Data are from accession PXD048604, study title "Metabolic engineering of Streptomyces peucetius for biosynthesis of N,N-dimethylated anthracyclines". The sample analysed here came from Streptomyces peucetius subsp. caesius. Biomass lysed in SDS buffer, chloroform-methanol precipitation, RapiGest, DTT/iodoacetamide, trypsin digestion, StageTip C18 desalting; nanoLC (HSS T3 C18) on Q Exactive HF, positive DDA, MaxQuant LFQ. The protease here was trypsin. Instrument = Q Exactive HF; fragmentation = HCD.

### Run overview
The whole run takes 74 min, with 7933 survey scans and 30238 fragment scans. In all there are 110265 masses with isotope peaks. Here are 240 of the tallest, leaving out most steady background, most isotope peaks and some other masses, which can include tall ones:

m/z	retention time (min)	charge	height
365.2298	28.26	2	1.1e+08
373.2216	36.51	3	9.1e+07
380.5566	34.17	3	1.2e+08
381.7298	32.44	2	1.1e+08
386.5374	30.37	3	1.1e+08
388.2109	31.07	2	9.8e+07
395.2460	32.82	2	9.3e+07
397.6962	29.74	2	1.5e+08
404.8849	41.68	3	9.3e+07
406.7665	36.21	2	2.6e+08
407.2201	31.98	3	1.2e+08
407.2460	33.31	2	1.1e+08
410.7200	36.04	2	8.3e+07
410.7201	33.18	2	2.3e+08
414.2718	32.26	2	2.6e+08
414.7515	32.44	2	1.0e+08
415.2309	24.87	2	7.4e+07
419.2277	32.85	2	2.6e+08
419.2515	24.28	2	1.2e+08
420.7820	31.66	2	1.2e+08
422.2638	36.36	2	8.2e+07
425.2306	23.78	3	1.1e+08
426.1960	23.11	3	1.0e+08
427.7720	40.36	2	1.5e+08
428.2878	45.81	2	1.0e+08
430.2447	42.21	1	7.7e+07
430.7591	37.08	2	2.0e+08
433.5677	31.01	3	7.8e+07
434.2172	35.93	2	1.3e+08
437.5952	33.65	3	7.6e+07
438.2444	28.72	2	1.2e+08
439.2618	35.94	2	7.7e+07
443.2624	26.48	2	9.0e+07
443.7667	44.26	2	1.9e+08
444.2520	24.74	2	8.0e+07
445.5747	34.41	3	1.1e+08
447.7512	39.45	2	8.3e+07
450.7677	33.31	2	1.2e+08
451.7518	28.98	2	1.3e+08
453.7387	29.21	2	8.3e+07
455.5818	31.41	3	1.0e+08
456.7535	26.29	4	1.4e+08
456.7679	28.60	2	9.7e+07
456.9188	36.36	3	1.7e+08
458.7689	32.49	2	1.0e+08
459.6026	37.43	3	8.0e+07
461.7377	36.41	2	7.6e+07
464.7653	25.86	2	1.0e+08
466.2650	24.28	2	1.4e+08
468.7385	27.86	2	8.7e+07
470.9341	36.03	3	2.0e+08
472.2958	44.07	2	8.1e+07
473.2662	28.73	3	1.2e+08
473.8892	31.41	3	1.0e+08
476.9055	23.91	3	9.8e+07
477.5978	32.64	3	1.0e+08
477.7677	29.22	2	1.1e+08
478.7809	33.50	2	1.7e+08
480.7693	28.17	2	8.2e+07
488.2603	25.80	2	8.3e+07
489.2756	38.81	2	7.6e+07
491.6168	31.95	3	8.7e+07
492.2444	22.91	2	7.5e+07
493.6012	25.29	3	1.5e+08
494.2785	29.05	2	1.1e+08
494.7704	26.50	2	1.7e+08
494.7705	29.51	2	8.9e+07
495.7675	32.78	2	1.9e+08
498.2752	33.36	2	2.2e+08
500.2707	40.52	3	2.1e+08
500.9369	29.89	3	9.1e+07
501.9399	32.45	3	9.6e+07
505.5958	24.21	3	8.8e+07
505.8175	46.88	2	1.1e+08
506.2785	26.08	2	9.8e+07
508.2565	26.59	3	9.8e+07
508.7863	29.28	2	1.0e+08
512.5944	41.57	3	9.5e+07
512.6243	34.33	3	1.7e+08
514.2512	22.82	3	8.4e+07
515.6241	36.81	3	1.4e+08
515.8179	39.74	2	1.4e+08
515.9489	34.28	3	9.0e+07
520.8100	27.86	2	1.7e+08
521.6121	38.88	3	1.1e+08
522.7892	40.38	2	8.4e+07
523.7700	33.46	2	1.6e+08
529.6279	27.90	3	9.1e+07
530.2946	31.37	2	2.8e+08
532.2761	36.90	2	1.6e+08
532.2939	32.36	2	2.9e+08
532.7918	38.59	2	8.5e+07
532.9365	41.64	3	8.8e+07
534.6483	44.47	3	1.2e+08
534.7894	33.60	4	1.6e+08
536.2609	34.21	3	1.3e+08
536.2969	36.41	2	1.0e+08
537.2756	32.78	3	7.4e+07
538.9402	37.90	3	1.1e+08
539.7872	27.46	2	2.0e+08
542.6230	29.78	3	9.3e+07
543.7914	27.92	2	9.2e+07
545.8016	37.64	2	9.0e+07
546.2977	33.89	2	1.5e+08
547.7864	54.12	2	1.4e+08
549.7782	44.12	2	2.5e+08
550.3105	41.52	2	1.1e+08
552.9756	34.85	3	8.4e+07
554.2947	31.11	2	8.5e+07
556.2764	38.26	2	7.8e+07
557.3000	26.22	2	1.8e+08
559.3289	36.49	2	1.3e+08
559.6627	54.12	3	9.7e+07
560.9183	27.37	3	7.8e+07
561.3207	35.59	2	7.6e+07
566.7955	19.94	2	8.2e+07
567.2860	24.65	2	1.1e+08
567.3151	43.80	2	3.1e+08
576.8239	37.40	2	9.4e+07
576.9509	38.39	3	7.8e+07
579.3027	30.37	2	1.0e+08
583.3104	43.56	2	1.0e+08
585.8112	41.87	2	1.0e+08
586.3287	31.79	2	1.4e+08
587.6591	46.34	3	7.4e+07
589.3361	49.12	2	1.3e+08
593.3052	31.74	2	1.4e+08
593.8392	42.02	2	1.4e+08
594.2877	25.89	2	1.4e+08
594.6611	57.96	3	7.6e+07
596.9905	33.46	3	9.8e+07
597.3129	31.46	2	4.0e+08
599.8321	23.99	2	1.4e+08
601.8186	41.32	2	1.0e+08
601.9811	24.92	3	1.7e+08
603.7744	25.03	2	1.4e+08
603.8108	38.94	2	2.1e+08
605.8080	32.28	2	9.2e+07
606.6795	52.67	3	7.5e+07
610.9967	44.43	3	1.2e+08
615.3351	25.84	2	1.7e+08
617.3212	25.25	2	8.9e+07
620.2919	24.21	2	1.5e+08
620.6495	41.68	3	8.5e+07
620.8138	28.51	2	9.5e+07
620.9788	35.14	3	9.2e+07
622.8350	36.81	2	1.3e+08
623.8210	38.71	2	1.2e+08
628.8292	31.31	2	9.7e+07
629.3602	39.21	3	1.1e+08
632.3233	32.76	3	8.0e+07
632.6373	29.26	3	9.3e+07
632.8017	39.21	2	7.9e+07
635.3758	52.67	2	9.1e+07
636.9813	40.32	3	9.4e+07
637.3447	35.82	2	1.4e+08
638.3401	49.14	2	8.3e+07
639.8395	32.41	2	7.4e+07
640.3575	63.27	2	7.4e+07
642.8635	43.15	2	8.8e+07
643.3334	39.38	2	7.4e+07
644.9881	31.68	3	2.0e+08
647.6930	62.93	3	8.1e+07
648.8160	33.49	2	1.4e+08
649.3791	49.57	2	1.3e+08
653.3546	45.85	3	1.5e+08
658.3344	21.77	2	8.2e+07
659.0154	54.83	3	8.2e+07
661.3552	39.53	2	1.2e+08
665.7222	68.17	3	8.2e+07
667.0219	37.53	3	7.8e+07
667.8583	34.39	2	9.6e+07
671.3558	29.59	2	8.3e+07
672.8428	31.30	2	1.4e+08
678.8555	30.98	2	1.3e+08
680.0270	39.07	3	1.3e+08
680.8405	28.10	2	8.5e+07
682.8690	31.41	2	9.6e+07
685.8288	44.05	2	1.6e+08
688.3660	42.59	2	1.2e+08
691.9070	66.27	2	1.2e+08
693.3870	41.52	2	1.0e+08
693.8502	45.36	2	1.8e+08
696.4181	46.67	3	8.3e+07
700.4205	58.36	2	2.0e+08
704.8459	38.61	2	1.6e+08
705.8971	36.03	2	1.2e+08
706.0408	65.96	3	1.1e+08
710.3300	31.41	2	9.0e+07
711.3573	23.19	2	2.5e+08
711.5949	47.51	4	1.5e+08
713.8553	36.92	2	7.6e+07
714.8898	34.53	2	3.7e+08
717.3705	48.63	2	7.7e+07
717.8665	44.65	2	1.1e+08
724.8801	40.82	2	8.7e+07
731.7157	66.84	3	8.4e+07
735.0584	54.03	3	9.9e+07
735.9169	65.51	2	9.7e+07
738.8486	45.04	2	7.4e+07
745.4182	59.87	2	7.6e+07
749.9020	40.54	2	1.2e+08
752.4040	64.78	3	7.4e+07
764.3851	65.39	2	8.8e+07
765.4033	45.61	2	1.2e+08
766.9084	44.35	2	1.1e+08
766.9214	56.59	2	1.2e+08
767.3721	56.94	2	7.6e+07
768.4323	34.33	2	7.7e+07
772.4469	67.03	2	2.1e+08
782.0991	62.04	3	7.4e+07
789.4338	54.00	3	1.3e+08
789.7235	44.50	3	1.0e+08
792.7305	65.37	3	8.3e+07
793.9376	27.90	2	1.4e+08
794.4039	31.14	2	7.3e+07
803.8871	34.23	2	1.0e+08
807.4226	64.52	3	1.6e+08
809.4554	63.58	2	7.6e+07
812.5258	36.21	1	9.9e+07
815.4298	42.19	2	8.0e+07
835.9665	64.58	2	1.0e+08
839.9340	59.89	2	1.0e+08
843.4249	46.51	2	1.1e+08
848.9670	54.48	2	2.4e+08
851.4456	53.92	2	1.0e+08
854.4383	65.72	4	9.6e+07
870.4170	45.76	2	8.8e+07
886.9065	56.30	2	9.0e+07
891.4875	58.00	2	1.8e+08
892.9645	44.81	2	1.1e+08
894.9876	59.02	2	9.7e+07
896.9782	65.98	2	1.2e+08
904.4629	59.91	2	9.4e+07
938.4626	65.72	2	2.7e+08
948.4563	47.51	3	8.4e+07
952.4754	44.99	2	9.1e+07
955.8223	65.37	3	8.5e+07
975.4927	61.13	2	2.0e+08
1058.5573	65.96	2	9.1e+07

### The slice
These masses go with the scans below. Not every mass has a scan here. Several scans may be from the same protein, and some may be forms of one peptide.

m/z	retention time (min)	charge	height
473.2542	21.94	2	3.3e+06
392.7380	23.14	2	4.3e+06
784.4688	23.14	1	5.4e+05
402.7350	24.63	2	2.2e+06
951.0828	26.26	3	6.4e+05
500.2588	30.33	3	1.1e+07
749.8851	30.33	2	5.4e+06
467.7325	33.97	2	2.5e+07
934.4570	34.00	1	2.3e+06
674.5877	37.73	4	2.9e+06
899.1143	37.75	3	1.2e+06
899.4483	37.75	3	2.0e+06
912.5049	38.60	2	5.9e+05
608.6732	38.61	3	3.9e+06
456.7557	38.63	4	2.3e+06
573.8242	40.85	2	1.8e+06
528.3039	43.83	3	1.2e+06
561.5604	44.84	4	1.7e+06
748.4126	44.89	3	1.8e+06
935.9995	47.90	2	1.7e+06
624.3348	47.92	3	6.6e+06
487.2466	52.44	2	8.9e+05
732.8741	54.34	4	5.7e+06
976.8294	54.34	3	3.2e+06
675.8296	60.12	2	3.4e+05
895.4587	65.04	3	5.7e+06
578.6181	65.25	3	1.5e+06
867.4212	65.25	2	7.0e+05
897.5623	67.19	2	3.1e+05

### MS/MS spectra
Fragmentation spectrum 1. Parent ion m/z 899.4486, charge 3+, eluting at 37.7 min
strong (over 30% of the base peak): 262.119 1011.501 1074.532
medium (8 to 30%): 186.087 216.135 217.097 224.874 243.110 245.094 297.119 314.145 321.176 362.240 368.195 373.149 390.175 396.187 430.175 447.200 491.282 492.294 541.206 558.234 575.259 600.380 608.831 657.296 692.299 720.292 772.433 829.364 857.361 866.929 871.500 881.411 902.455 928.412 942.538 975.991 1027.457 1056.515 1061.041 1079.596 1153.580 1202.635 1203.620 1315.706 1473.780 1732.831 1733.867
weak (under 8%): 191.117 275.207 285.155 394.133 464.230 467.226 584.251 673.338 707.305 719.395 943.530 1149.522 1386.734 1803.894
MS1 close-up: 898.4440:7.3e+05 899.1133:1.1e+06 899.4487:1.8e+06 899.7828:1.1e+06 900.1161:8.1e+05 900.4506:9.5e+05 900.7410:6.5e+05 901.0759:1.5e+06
Identified fragments: y2+ = 275.207 | y3+ = 362.240 | y4+ = 491.282 | y6+ = 719.395 | y9+ = 1074.532 | y10+ = 1202.635 | y11+ = 1315.706 | y12+ = 1386.734 | y13+ = 1473.780 | y16+ = 1732.831 | y16++ = 866.929 | y17+ = 1803.894 | y17++ = 902.455 | y18++ = 975.991 | y19++ = 1011.501 | y20++ = 1061.041 | y22++ = 1153.580 | b2+ = 262.119 | b3+ = 390.175 | b4+ = 447.200 | b5+ = 575.259 | y9-H2O+ = 1056.515 | b2-NH3+ = 245.094 | b3-NH3+ = 373.149 | b4-NH3+ = 430.175 | b5-NH3+ = 558.234 | b6-NH3+ = 657.296 | QG internal = 186.087 | SK internal = 216.135 | NQ internal = 243.110 | GQV internal = 285.155 | QGQ internal = 314.145
Best match: FNQGQVAFAGSDSALKPEEVEESKK with an M+1 precursor (secure)

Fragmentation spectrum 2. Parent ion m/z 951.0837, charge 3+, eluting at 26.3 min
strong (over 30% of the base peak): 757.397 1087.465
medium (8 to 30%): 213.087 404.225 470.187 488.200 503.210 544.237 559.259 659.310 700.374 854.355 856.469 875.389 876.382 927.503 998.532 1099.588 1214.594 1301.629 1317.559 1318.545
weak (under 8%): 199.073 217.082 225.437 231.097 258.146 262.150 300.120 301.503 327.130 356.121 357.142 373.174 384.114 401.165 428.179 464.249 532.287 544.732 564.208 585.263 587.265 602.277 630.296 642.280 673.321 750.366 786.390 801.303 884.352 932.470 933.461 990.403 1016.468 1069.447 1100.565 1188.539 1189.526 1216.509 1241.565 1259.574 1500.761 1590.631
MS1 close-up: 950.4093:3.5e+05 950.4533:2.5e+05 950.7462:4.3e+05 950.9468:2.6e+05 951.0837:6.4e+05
Identified fragments: y5+ = 503.210 | y6+ = 659.310 | y8+ = 875.389 | y9+ = 990.403 | y10+ = 1087.465 | y10++ = 544.237 | y11+ = 1216.509 | y12+ = 1317.559 | y15+ = 1590.631 | b3+ = 258.146 | b4+ = 373.174 | b5+ = 488.200 | b6+ = 587.265 | b8+ = 786.390 | b10+ = 1016.468 | b11++ = 559.259 | b12+ = 1188.539 | b13+ = 1259.574 | b13++ = 630.296 | y2-NH3+ = 217.082 | y6-NH3+ = 642.280 | y10-H2O+ = 1069.447 | b5-H2O+ = 470.187 | b13-H2O+ = 1241.565 | PD internal = 213.087 | ET internal = 231.097 | PDTDR internal = 585.263
Best match: TGVDDVKADDTAAGSETEPDTDRPGDQS with an M+2 precursor (secure)

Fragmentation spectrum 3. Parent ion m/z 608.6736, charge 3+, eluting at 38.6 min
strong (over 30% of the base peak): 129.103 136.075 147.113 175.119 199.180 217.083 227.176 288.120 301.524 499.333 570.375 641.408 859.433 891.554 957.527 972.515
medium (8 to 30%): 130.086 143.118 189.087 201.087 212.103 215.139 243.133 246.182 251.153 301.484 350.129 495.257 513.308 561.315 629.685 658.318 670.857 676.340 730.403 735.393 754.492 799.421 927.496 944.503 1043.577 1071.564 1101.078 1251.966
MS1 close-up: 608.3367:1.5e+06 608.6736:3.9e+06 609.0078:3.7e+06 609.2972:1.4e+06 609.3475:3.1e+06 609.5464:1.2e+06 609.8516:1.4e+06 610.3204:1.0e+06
Identified fragments: y1+ = 147.113 | y4+ = 499.333 | y5+ = 570.375 | y6+ = 641.408 | y7+ = 754.492 | y8+ = 891.554 | y14++ = 799.421 | b2+ = 227.176 | y1-H2O+ = 129.103 | y1-NH3+ = 130.086 | a2+ = 199.180 | Imm-Y = 136.075
Best match: LLEEGYEVHIAAPVRK (probable)

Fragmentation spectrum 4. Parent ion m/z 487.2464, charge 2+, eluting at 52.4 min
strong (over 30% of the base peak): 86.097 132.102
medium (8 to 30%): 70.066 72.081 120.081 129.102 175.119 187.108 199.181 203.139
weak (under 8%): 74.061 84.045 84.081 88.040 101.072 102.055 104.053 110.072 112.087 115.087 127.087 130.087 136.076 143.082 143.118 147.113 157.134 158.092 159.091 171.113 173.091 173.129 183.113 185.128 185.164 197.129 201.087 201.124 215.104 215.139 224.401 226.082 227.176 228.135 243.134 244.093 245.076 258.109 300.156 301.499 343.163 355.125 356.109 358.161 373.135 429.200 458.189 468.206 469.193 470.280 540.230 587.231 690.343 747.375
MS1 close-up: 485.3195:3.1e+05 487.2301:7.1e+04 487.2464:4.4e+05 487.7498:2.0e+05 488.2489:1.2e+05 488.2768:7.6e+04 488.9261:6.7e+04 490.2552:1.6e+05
Identified fragments: y1+ = 132.102 | y2+ = 203.139 | b2+ = 215.104 | b3+ = 343.163 | b4+ = 458.189 | b5+ = 587.231 | y2-H2O+ = 185.128 | a1+ = 88.040 | a2+ = 187.108 | AA-CO internal = 115.087 | AA internal = 143.082 | EI-CO internal = 215.139 | VQ internal = 228.135 | EI internal = 243.134 | QD internal = 244.093 | DE internal = 245.076 | QDE-H2O internal = 355.125 | DEI internal = 358.161 | QDE internal = 373.135 | DEIA internal = 429.200 | Imm-V = 72.081 | Imm-E-H2O = 84.045 | Imm-L/I = 86.097 | Imm-Q = 101.072 | Imm-E = 102.055
Best match: DVQDEIAAL (secure)

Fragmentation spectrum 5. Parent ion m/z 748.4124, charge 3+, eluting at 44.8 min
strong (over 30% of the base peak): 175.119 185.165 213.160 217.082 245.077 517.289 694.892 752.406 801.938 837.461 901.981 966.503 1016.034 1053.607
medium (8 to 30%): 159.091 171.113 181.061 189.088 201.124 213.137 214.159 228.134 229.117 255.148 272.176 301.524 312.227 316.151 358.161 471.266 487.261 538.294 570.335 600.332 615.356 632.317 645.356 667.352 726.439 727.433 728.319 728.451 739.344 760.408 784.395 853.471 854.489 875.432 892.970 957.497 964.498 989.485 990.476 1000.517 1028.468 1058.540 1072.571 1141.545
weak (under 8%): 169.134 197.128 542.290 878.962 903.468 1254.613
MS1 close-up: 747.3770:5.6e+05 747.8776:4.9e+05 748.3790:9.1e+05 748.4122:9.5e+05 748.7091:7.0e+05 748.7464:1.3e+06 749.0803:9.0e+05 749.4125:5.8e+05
Identified fragments: y1+ = 175.119 | y5+ = 471.266 | y6+ = 570.335 | y7+ = 726.439 | y10++ = 538.294 | y12++ = 645.356 | y13++ = 694.892 | y14++ = 752.406 | y15++ = 801.938 | y17++ = 901.981 | y18++ = 966.503 | y19++ = 1016.034 | y20++ = 1072.571 | b2+ = 213.160 | b3+ = 312.227 | y10-NH3+ = 1058.540 | y17-H2O++ = 892.970 | y18-H2O++ = 957.497 | a2+ = 185.165 | VP-CO internal = 169.134 | AV internal = 171.113 | VP internal = 197.128 | VT internal = 201.124 | VE internal = 229.117 | DVT internal = 316.151 | VEE internal = 358.161
Best match: VLVEEAVDVTLPHDRVPAGAR (secure)
Source protein: Phenylalanine--tRNA ligase alpha subunit (pheS, A0ABY6I2P5)

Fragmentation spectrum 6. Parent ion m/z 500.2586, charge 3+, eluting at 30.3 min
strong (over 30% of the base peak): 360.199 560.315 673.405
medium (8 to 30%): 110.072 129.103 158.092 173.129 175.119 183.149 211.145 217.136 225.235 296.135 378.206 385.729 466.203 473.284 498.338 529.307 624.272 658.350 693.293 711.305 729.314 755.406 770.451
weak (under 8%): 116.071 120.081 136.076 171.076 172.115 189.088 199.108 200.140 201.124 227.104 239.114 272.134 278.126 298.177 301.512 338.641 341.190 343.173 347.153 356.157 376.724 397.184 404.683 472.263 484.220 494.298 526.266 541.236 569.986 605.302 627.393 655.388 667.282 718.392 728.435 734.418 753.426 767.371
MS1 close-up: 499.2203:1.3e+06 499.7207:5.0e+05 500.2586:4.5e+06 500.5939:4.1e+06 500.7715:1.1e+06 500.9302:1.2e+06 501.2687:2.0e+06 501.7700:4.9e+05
Identified fragments: y1+ = 175.119 | y3+ = 360.199 | y4+ = 473.284 | y5+ = 560.315 | y6+ = 673.405 | y7+ = 770.451 | y7++ = 385.729 | b3+ = 296.135 | b4+ = 397.184 | b5+ = 484.220 | b6+ = 541.236 | b8+ = 729.314 | y1-NH3+ = 158.092 | y2-NH3+ = 272.134 | y3-NH3+ = 343.173 | y6-H2O+ = 655.388 | y7-NH3+ = 753.426 | y7-H2O++ = 376.724 | b3-H2O+ = 278.126 | b5-H2O+ = 466.203 | b7-H2O+ = 624.272 | b8-H2O+ = 711.305 | b8-H2O++ = 356.157 | b9-H2O++ = 404.683 | TS-H2O internal = 171.076 | LS-CO internal = 173.129 | PL-CO internal = 183.149 | TS internal = 189.088 | LS internal = 201.124 | PL internal = 211.145 | HT internal = 239.114 | SPL internal = 298.177 | TSGT internal = 347.153 | Imm-H = 110.072
Best match: SAHTSGTSPLSLANR (secure)
Source protein: Phenylalanine--tRNA ligase alpha subunit (pheS, A0ABY6I2P5)

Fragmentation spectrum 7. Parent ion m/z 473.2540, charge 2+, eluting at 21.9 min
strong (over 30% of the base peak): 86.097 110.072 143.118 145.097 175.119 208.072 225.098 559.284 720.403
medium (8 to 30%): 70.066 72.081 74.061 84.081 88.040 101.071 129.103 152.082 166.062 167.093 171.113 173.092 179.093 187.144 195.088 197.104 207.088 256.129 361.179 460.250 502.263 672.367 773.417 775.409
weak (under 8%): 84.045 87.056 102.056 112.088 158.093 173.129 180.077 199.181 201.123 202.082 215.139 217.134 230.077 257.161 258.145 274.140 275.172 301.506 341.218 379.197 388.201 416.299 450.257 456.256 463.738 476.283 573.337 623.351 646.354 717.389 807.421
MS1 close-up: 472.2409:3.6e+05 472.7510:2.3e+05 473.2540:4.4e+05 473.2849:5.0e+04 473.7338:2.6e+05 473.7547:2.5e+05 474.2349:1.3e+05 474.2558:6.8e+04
Identified fragments: y1+ = 175.119 | y4+ = 502.263 | y5+ = 559.284 | y6+ = 672.367 | y7+ = 773.417 | b2+ = 173.092 | b3+ = 274.140 | y1-NH3+ = 158.093 | b3-H2O+ = 256.129 | a1+ = 74.061 | a2+ = 145.097 | Imm-P = 70.066 | Imm-E-H2O = 84.045 | Imm-L/I = 86.097 | Imm-E = 102.056 | Imm-R-NH3 = 112.088
Best match: TATLGPTER (probable)

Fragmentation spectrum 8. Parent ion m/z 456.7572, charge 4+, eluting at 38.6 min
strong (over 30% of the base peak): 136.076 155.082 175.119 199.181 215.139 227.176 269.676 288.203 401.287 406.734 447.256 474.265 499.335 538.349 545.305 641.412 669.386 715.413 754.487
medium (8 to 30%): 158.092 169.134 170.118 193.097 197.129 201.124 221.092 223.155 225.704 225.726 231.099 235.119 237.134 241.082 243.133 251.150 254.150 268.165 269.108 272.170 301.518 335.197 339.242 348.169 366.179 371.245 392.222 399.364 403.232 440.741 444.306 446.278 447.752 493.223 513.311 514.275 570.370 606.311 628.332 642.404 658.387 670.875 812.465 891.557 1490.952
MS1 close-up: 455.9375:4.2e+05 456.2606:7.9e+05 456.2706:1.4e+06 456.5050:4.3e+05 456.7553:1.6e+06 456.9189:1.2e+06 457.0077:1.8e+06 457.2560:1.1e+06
Same neutral mass as scan 3, in a different charge state and at about the same time. Shared peaks include that scan's b2+, y4+, y5+, y6+, y7+ and y8+.
Identified fragments: y4+ = 499.335 | y5+ = 570.370 | y6+ = 641.412 | y7+ = 754.487 | y8+ = 891.557 | y8++ = 446.278 | y12+++ = 447.256 | b2+ = 227.176 | a2+ = 199.181 | APV internal = 268.165 | EVH-H2O internal = 348.169 | EVH internal = 366.179 | Imm-Y = 136.076
Best match: LLEEGYEVHIAAPVRK (probable)
Likely interfering peptide: VPGIAALDR (2+), giving y1+ = 175.119 | b2+ = 197.129 | b3+ = 254.150 | y3+ = 403.232 | y4+ = 474.265 | y5+ = 545.305 | y6+ = 658.387 | y7+ = 715.413 | y8+ = 812.465

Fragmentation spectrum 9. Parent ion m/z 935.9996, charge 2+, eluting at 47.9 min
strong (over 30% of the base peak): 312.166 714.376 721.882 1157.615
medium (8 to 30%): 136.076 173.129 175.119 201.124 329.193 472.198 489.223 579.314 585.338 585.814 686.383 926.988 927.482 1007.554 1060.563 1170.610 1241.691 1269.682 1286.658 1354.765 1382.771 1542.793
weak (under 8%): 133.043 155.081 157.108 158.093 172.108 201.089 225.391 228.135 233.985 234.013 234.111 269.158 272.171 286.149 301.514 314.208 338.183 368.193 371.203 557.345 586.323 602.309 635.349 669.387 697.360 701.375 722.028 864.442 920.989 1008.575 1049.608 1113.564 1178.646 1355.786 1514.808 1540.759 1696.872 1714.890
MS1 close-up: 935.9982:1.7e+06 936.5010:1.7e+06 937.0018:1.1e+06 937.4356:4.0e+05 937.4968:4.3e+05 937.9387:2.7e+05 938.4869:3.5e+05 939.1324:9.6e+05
Identified fragments: y1+ = 175.119 | y3+ = 329.193 | y4+ = 489.223 | y5+ = 602.309 | y6+ = 701.375 | y7+ = 864.442 | y9+ = 1060.563 | y10+ = 1157.615 | y10++ = 579.314 | y11+ = 1286.658 | y12++ = 721.882 | b2+ = 201.124 | b3+ = 314.208 | b5+ = 585.338 | b6+ = 714.376 | b9+ = 1007.554 | b10+ = 1170.610 | b10++ = 585.814 | b11+ = 1269.682 | b11++ = 635.349 | b12+ = 1382.771 | b13+ = 1542.793 | b15+ = 1696.872 | y1-H2O+ = 157.108 | y1-NH3+ = 158.093 | y3-NH3+ = 312.166 | y4-NH3+ = 472.198 | y13-NH3+ = 1540.759 | b6-NH3+ = 697.360 | a2+ = 173.129 | a5+ = 557.345 | a6+ = 686.383 | a11+ = 1241.691 | a13+ = 1514.808 | p-H2O++ = 926.988 | p-NH3++ = 927.482 | PG internal = 155.081 | RE internal = 286.149 | Imm-C(cam) = 133.043 | Imm-Y = 136.076
Best match: SLIDREPPVYVIC(cam)PGR (secure)
Source protein: Phenylalanine--tRNA ligase alpha subunit (pheS, A0ABY6I2P5)

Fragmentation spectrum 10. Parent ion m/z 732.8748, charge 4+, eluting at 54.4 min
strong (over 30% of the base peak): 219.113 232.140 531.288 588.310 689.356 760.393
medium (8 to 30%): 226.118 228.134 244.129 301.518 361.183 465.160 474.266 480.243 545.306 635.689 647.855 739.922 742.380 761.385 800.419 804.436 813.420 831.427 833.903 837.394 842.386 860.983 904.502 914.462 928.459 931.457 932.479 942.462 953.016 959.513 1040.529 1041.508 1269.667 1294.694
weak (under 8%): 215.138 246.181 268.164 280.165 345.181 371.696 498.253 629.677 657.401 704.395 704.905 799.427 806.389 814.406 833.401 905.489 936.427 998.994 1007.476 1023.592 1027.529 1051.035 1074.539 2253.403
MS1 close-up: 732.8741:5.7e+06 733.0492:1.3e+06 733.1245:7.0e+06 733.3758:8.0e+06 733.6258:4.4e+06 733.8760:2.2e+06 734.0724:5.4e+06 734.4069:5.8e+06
Identified fragments: y2+ = 232.140 | y3+ = 361.183 | y4+ = 474.266 | y5+ = 531.288 | y6+ = 588.310 | y7+ = 689.356 | y7++ = 345.181 | y8+ = 760.393 | y9+ = 831.427 | y10+ = 932.479 | b2+ = 219.113 | b9+ = 1007.476 | b15++ = 837.394 | b17++ = 942.462 | b18++ = 998.994 | y8-H2O+ = 742.380 | y8-H2O++ = 371.696 | y9-H2O+ = 813.420 | y9-NH3+ = 814.406 | y10-H2O+ = 914.462 | y14-H2O++ = 647.855 | y21-NH3++ = 1051.035 | LT internal = 215.138 | GGL internal = 228.134 | DK internal = 244.129 | PVA internal = 268.164 | FDSD internal = 465.160
Best match: AFFDSDKPVAQIC(cam)HGPLLTAATGGLEGR (probable)

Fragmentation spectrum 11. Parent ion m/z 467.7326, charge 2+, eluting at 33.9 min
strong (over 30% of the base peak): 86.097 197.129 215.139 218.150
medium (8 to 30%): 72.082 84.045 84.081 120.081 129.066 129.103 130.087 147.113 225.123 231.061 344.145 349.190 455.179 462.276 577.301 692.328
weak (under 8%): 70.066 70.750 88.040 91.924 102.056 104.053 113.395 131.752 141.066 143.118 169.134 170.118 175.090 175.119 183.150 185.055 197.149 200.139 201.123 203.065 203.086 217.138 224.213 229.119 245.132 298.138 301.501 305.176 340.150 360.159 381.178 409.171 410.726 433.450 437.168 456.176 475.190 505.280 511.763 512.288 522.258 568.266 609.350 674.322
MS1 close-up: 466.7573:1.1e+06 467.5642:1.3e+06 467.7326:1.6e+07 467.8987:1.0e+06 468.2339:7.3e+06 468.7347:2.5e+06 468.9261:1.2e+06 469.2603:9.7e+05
Identified fragments: y1+ = 147.113 | y2+ = 218.150 | y3+ = 349.190 | y4+ = 462.276 | y5+ = 577.301 | y6+ = 692.328 | y1-H2O+ = 129.103 | y1-NH3+ = 130.087 | y2-H2O+ = 200.139 | y2-NH3+ = 201.123 | y6-H2O+ = 674.322 | b2-H2O+ = 225.123 | b3-H2O+ = 340.150 | b4-H2O+ = 455.179 | b5-H2O+ = 568.266 | a1+ = 102.056 | a2+ = 215.139 | MA-CO internal = 175.090 | DD-CO internal = 203.065 | MA internal = 203.086 | LM-CO internal = 217.138 | ID internal = 229.119 | DD internal = 231.061 | LM internal = 245.132 | IDD internal = 344.145 | DLM internal = 360.159 | DDLM internal = 475.190 | Imm-E-H2O = 84.045 | Imm-K-NH3 = 84.081 | Imm-L/I = 86.097 | Imm-D = 88.040 | Imm-M = 104.053
Best match: EIDDLMAK (secure)

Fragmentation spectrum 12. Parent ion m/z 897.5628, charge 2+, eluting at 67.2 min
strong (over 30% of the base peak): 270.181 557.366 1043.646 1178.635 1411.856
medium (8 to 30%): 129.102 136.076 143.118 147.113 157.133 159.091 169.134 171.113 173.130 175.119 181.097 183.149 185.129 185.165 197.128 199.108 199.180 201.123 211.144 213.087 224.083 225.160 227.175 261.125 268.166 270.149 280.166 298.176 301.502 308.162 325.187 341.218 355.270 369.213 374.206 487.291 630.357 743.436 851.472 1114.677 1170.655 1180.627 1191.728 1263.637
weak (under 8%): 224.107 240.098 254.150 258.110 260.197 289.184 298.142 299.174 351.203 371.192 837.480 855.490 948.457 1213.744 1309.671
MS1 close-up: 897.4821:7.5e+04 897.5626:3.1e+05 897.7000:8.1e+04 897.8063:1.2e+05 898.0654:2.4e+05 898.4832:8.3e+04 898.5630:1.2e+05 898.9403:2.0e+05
Identified fragments: y1+ = 147.113 | y2+ = 260.197 | y5+ = 557.366 | y9+ = 1043.646 | y10+ = 1114.677 | y13+ = 1411.856 | b2+ = 171.113 | b3+ = 270.181 | y1-H2O+ = 129.102 | a2+ = 143.118 | VAP internal = 268.166 | PTV-H2O internal = 280.166 | PTV internal = 298.176 | PTVA internal = 369.213 | PYL internal = 374.206 | PYLL internal = 487.291 | Imm-Y = 136.076
Best match: LGVIPTVAPYLLPTVLK (secure)
Likely interfering peptide: NPLFQSHMWDGSAETLADNLAIGQELLAQAAAAK (4+), giving y3+ = 289.184 | b3+ = 325.187 | y7+ = 630.357 | y8+ = 743.436 | y12+ = 1170.655

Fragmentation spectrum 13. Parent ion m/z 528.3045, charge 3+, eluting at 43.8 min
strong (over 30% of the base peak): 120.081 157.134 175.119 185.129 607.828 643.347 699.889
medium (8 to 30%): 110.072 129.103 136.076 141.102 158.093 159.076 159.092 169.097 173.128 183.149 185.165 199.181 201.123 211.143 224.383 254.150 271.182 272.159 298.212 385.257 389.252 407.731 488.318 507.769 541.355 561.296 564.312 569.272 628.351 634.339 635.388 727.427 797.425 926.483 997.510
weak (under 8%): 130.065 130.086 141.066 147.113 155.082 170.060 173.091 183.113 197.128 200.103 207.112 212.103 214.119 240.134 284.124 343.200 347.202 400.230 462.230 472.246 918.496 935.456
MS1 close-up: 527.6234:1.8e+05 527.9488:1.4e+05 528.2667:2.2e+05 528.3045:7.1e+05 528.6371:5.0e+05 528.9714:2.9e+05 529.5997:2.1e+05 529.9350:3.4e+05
Identified fragments: y1+ = 175.119 | y3+ = 385.257 | y4+ = 541.355 | y4++ = 271.182 | y7++ = 407.731 | y9++ = 507.769 | y10++ = 564.312 | y11++ = 607.828 | y12++ = 643.347 | y13++ = 699.889 | b2+ = 185.129 | b3+ = 298.212 | y1-NH3+ = 158.093 | y7-NH3+ = 797.425 | y9-NH3+ = 997.510 | y12-H2O++ = 634.339 | a2+ = 157.134 | AS-H2O internal = 141.066 | AS internal = 159.076 | SL-CO internal = 173.128 | SL-H2O internal = 183.113 | PL-CO internal = 183.149 | SL internal = 201.123 | PL internal = 211.143 | IAS-H2O internal = 254.150 | IAS internal = 272.159 | ASLA internal = 343.200
Best match: ALIASLAEGTDRPLR (secure)

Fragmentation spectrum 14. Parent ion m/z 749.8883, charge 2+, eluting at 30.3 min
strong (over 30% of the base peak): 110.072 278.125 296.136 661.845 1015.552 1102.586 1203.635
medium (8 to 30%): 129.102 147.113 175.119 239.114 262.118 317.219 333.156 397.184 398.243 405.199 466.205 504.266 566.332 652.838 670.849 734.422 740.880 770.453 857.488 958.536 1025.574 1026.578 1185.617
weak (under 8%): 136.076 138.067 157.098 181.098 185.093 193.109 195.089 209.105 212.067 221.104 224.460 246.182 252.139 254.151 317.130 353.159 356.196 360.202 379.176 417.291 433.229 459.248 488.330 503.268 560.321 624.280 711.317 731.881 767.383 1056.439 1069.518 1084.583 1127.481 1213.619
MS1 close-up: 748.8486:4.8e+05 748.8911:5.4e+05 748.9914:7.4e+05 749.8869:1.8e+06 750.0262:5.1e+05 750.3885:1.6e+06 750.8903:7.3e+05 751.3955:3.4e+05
The same neutral mass as scan 6, in a different charge state and at about the same time. Recurring here: that scan's b3+, b4+, y1+, y3+, y5+ and y7+.
Identified fragments: y1+ = 175.119 | y3+ = 360.202 | y5+ = 560.321 | y7+ = 770.453 | y8+ = 857.488 | y9+ = 958.536 | y10+ = 1015.552 | y11+ = 1102.586 | y12+ = 1203.635 | y13++ = 670.849 | b3+ = 296.136 | b4+ = 397.184 | y11-H2O+ = 1084.583 | y12-H2O+ = 1185.617 | y13-H2O++ = 661.845 | b3-H2O+ = 278.125 | b4-H2O+ = 379.176 | b5-H2O+ = 466.205 | b7-H2O+ = 624.280 | p-H2O++ = 740.880 | SP-CO internal = 157.098 | SP internal = 185.093 | AH internal = 209.105 | HT-H2O internal = 221.104 | HT internal = 239.114 | Imm-H = 110.072
Best match: SAHTSGTSPLSLANR (secure)
Source protein: Phenylalanine--tRNA ligase alpha subunit (pheS, A0ABY6I2P5)

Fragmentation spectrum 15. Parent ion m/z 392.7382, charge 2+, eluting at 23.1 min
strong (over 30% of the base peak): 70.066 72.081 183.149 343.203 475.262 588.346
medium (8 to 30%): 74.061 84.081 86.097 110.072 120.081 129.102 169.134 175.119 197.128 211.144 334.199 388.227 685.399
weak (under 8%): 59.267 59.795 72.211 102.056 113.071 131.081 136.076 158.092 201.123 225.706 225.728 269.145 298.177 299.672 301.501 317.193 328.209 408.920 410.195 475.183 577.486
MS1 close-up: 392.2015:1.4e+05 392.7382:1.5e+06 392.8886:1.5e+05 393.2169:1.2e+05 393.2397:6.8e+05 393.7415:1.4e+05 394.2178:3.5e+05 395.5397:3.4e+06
Identified fragments: y1+ = 175.119 | y3+ = 317.193 | y4+ = 388.227 | y5+ = 475.262 | y6+ = 588.346 | y7+ = 685.399 | y7++ = 343.203 | b2+ = 197.128 | y1-NH3+ = 158.092 | y7-H2O++ = 334.199 | a2+ = 169.134 | PL-CO internal = 183.149 | LS internal = 201.123 | PL internal = 211.144 | PLS internal = 298.177 | Imm-P = 70.066 | Imm-V = 72.081 | Imm-L/I = 86.097
Best match: VPLSAAAR (secure)

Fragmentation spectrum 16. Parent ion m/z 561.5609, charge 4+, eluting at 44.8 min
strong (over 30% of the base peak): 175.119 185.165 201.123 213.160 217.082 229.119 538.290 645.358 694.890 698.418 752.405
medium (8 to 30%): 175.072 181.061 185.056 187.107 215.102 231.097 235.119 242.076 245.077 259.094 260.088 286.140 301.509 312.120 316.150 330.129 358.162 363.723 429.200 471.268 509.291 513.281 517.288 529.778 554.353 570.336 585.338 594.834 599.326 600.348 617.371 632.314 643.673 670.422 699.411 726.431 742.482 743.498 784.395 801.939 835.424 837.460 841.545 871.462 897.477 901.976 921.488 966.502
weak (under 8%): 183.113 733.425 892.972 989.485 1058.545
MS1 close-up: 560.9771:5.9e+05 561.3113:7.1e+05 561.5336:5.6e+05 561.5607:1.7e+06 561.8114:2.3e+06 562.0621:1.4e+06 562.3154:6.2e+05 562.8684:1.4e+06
The same neutral mass as scan 5, at another charge and at about the same time. Recurring here: that scan's y7+, y10++, y12++, y13++, y14++, y15++, y17++ and y18++.
Identified fragments: y1+ = 175.119 | y5+ = 471.268 | y6+ = 570.336 | y7+ = 726.431 | y7++ = 363.723 | y10++ = 538.290 | y11++ = 594.834 | y12++ = 645.358 | y13++ = 694.890 | y14++ = 752.405 | y15++ = 801.939 | y17++ = 901.976 | y18++ = 966.502 | b2+ = 213.160 | y10-NH3+ = 1058.545 | y10-NH3++ = 529.778 | y17-H2O++ = 892.972 | a2+ = 185.165 | VT-H2O internal = 183.113 | VD-CO internal = 187.107 | VT internal = 201.123 | VD internal = 215.102 | VE internal = 229.119 | EE-CO internal = 231.097 | PH internal = 235.119 | EE internal = 259.094 | AVD internal = 286.140 | EEA-H2O internal = 312.120 | DVT internal = 316.150 | EEA internal = 330.129 | VEE internal = 358.162 | VEEA internal = 429.200
Best match: VLVEEAVDVTLPHDRVPAGAR (secure)
Source protein: Phenylalanine--tRNA ligase alpha subunit (pheS, A0ABY6I2P5)

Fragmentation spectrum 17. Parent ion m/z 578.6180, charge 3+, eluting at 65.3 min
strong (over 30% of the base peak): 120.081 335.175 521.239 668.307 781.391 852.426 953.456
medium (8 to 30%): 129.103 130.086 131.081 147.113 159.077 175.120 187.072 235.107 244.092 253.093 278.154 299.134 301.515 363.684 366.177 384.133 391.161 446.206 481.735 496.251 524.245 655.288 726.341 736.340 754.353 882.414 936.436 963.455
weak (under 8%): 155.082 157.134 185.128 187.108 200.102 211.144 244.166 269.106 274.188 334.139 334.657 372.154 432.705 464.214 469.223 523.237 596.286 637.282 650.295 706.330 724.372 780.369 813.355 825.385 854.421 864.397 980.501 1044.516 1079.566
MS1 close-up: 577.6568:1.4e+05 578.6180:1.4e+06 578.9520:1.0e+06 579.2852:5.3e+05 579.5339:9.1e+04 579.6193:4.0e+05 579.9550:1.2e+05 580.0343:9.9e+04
Identified fragments: y1+ = 147.113 | y2+ = 278.154 | y3+ = 335.175 | y4+ = 464.214 | y5+ = 521.239 | y6+ = 668.307 | y6++ = 334.657 | y7+ = 781.391 | y8+ = 852.426 | y10+ = 1079.566 | b2+ = 159.077 | b5+ = 524.245 | b6+ = 655.288 | b7+ = 754.353 | b8+ = 882.414 | b9+ = 953.456 | y1-H2O+ = 129.103 | y1-NH3+ = 130.086 | y4-H2O+ = 446.206 | y6-H2O+ = 650.295 | y9-NH3+ = 963.455 | b6-H2O+ = 637.282 | b7-H2O+ = 736.340 | b8-H2O+ = 864.397 | b8-H2O++ = 432.705 | b9-NH3+ = 936.436 | a2+ = 131.081 | a3+ = 244.166 | a5+ = 496.251 | a8+ = 854.421 | AL-CO internal = 157.134 | AL internal = 185.128 | GE internal = 187.072 | QA internal = 200.102 | GEG internal = 244.092 | DH internal = 253.093 | HM internal = 269.106 | FGE internal = 334.139 | LDH internal = 366.177 | DHM internal = 384.133 | FGEG internal = 391.161 | Imm-F = 120.081
Best match: GTLDHMVQALFGEGMK (secure)
Source protein: Phenylalanine--tRNA ligase alpha subunit (pheS, A0ABY6I2P5)

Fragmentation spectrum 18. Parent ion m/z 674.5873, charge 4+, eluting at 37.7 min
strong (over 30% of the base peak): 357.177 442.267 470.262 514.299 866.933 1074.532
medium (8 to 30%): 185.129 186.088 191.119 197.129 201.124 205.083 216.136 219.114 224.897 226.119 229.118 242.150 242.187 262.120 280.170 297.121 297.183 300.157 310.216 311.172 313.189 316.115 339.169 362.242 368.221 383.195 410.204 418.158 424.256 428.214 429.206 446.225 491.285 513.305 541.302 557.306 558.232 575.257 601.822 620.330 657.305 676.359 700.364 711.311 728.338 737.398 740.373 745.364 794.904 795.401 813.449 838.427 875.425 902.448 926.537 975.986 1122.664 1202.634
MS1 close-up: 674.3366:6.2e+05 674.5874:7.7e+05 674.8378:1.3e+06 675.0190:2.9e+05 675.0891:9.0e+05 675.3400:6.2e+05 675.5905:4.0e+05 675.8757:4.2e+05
Identified fragments: y3+ = 362.242 | y4+ = 491.285 | y5+ = 620.330 | y9+ = 1074.532 | y10+ = 1202.634 | y10++ = 601.822 | y13++ = 737.398 | y14++ = 794.904 | y15++ = 838.427 | y16++ = 866.933 | y17++ = 902.448 | y18++ = 975.986 | b2+ = 262.120 | b5+ = 575.257 | b7+ = 745.364 | b5-NH3+ = 558.232 | b6-NH3+ = 657.305 | b7-NH3+ = 728.338 | b8-NH3+ = 875.425 | y14++ 13C = 795.401
Best match: FNQGQVAFAGSDSALKPEEVEESKK (secure)

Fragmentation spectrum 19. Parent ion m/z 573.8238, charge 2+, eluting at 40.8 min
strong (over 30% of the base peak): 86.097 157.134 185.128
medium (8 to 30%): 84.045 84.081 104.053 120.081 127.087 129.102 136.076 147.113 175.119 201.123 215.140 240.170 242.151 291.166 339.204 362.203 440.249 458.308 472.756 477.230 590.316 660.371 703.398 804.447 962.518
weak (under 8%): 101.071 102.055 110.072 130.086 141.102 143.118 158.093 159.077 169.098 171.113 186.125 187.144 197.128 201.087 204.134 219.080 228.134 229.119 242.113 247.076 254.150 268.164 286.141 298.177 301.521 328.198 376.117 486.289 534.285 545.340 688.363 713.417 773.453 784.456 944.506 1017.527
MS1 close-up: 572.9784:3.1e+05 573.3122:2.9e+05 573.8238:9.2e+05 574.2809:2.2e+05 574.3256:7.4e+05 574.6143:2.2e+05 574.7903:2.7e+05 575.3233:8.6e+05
Identified fragments: y1+ = 147.113 | y2+ = 204.134 | y3+ = 291.166 | y4+ = 362.203 | y5+ = 477.230 | y6+ = 590.316 | y7+ = 703.398 | y8+ = 804.447 | y10+ = 962.518 | b2+ = 185.128 | b3+ = 242.151 | y1-H2O+ = 129.102 | y1-NH3+ = 130.086 | y2-H2O+ = 186.125 | y10-H2O+ = 944.506 | y10-H2O++ = 472.756 | a2+ = 157.134 | LG-CO internal = 143.118 | GT internal = 159.077 | LG internal = 171.113 | TL-CO internal = 187.144 | TL-H2O internal = 197.128 | LD-CO internal = 201.123 | TL internal = 215.140 | LD internal = 229.119 | Imm-K-NH3 = 84.081 | Imm-L/I = 86.097
Best match: ALGTTLLDASGK (secure)

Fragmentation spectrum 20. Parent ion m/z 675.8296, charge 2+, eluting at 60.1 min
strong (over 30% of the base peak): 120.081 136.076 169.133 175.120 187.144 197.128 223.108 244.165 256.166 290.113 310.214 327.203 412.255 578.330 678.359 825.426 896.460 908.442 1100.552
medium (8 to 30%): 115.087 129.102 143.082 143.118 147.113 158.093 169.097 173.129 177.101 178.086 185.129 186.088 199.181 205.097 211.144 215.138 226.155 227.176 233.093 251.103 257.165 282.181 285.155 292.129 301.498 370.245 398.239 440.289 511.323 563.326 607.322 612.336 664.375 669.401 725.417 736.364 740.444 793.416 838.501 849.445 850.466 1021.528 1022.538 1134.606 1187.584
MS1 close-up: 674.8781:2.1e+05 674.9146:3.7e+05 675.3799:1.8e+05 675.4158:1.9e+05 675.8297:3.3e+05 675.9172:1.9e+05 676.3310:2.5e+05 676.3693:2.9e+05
Identified fragments: y1+ = 175.120 | y6+ = 678.359 | y7+ = 825.426 | y8+ = 896.460 | y10+ = 1100.552 | y11+ = 1187.584 | b2+ = 251.103 | y1-NH3+ = 158.093 | b2-H2O+ = 233.093 | b3-H2O+ = 290.113 | a2+ = 223.108 | SGF internal = 292.129 | Imm-F = 120.081 | Imm-Y = 136.076
Best match: YSGFAFGFGIER (secure)
Source protein: Phenylalanine--tRNA ligase alpha subunit (pheS, A0ABY6I2P5)

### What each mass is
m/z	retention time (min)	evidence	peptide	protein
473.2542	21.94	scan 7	TATLGPTER	-
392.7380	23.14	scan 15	VPLSAAAR	-
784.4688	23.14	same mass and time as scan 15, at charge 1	VPLSAAAR	-
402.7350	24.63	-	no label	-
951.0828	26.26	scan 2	TGVDDVKADDTAAGSETEPDTDRPGDQS with an M+2 precursor	-
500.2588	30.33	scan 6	SAHTSGTSPLSLANR	pheS
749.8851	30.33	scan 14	SAHTSGTSPLSLANR	pheS
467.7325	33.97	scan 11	EIDDLMAK	-
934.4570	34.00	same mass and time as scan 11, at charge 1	EIDDLMAK	-
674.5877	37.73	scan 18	FNQGQVAFAGSDSALKPEEVEESKK	-
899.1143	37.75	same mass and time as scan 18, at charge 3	FNQGQVAFAGSDSALKPEEVEESKK	-
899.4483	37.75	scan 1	FNQGQVAFAGSDSALKPEEVEESKK with an M+1 precursor	-
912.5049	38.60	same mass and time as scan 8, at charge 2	LLEEGYEVHIAAPVRK	-
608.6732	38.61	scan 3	LLEEGYEVHIAAPVRK	-
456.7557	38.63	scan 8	LLEEGYEVHIAAPVRK	-
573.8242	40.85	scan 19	ALGTTLLDASGK	-
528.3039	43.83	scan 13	ALIASLAEGTDRPLR	-
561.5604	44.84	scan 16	VLVEEAVDVTLPHDRVPAGAR	pheS
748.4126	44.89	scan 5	VLVEEAVDVTLPHDRVPAGAR	pheS
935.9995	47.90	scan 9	SLIDREPPVYVIC(cam)PGR	pheS
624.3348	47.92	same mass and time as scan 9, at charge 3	SLIDREPPVYVIC(cam)PGR	pheS
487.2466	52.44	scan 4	DVQDEIAAL	-
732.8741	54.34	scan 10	AFFDSDKPVAQIC(cam)HGPLLTAATGGLEGR	-
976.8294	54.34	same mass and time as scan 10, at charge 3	AFFDSDKPVAQIC(cam)HGPLLTAATGGLEGR	-
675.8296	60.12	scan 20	YSGFAFGFGIER	pheS
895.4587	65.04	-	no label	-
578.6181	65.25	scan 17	GTLDHMVQALFGEGMK	pheS
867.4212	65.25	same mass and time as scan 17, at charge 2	GTLDHMVQALFGEGMK	pheS
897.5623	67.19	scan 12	LGVIPTVAPYLLPTVLK	-

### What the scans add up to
- Scans 5, 6, 9, 14, 16, 17 and 20: 5 peptides of Phenylalanine--tRNA ligase alpha subunit (pheS, A0ABY6I2P5). These scans cover residues 46-60, 103-123, 201-216, 250-265 and 333-344 of its 373 residues.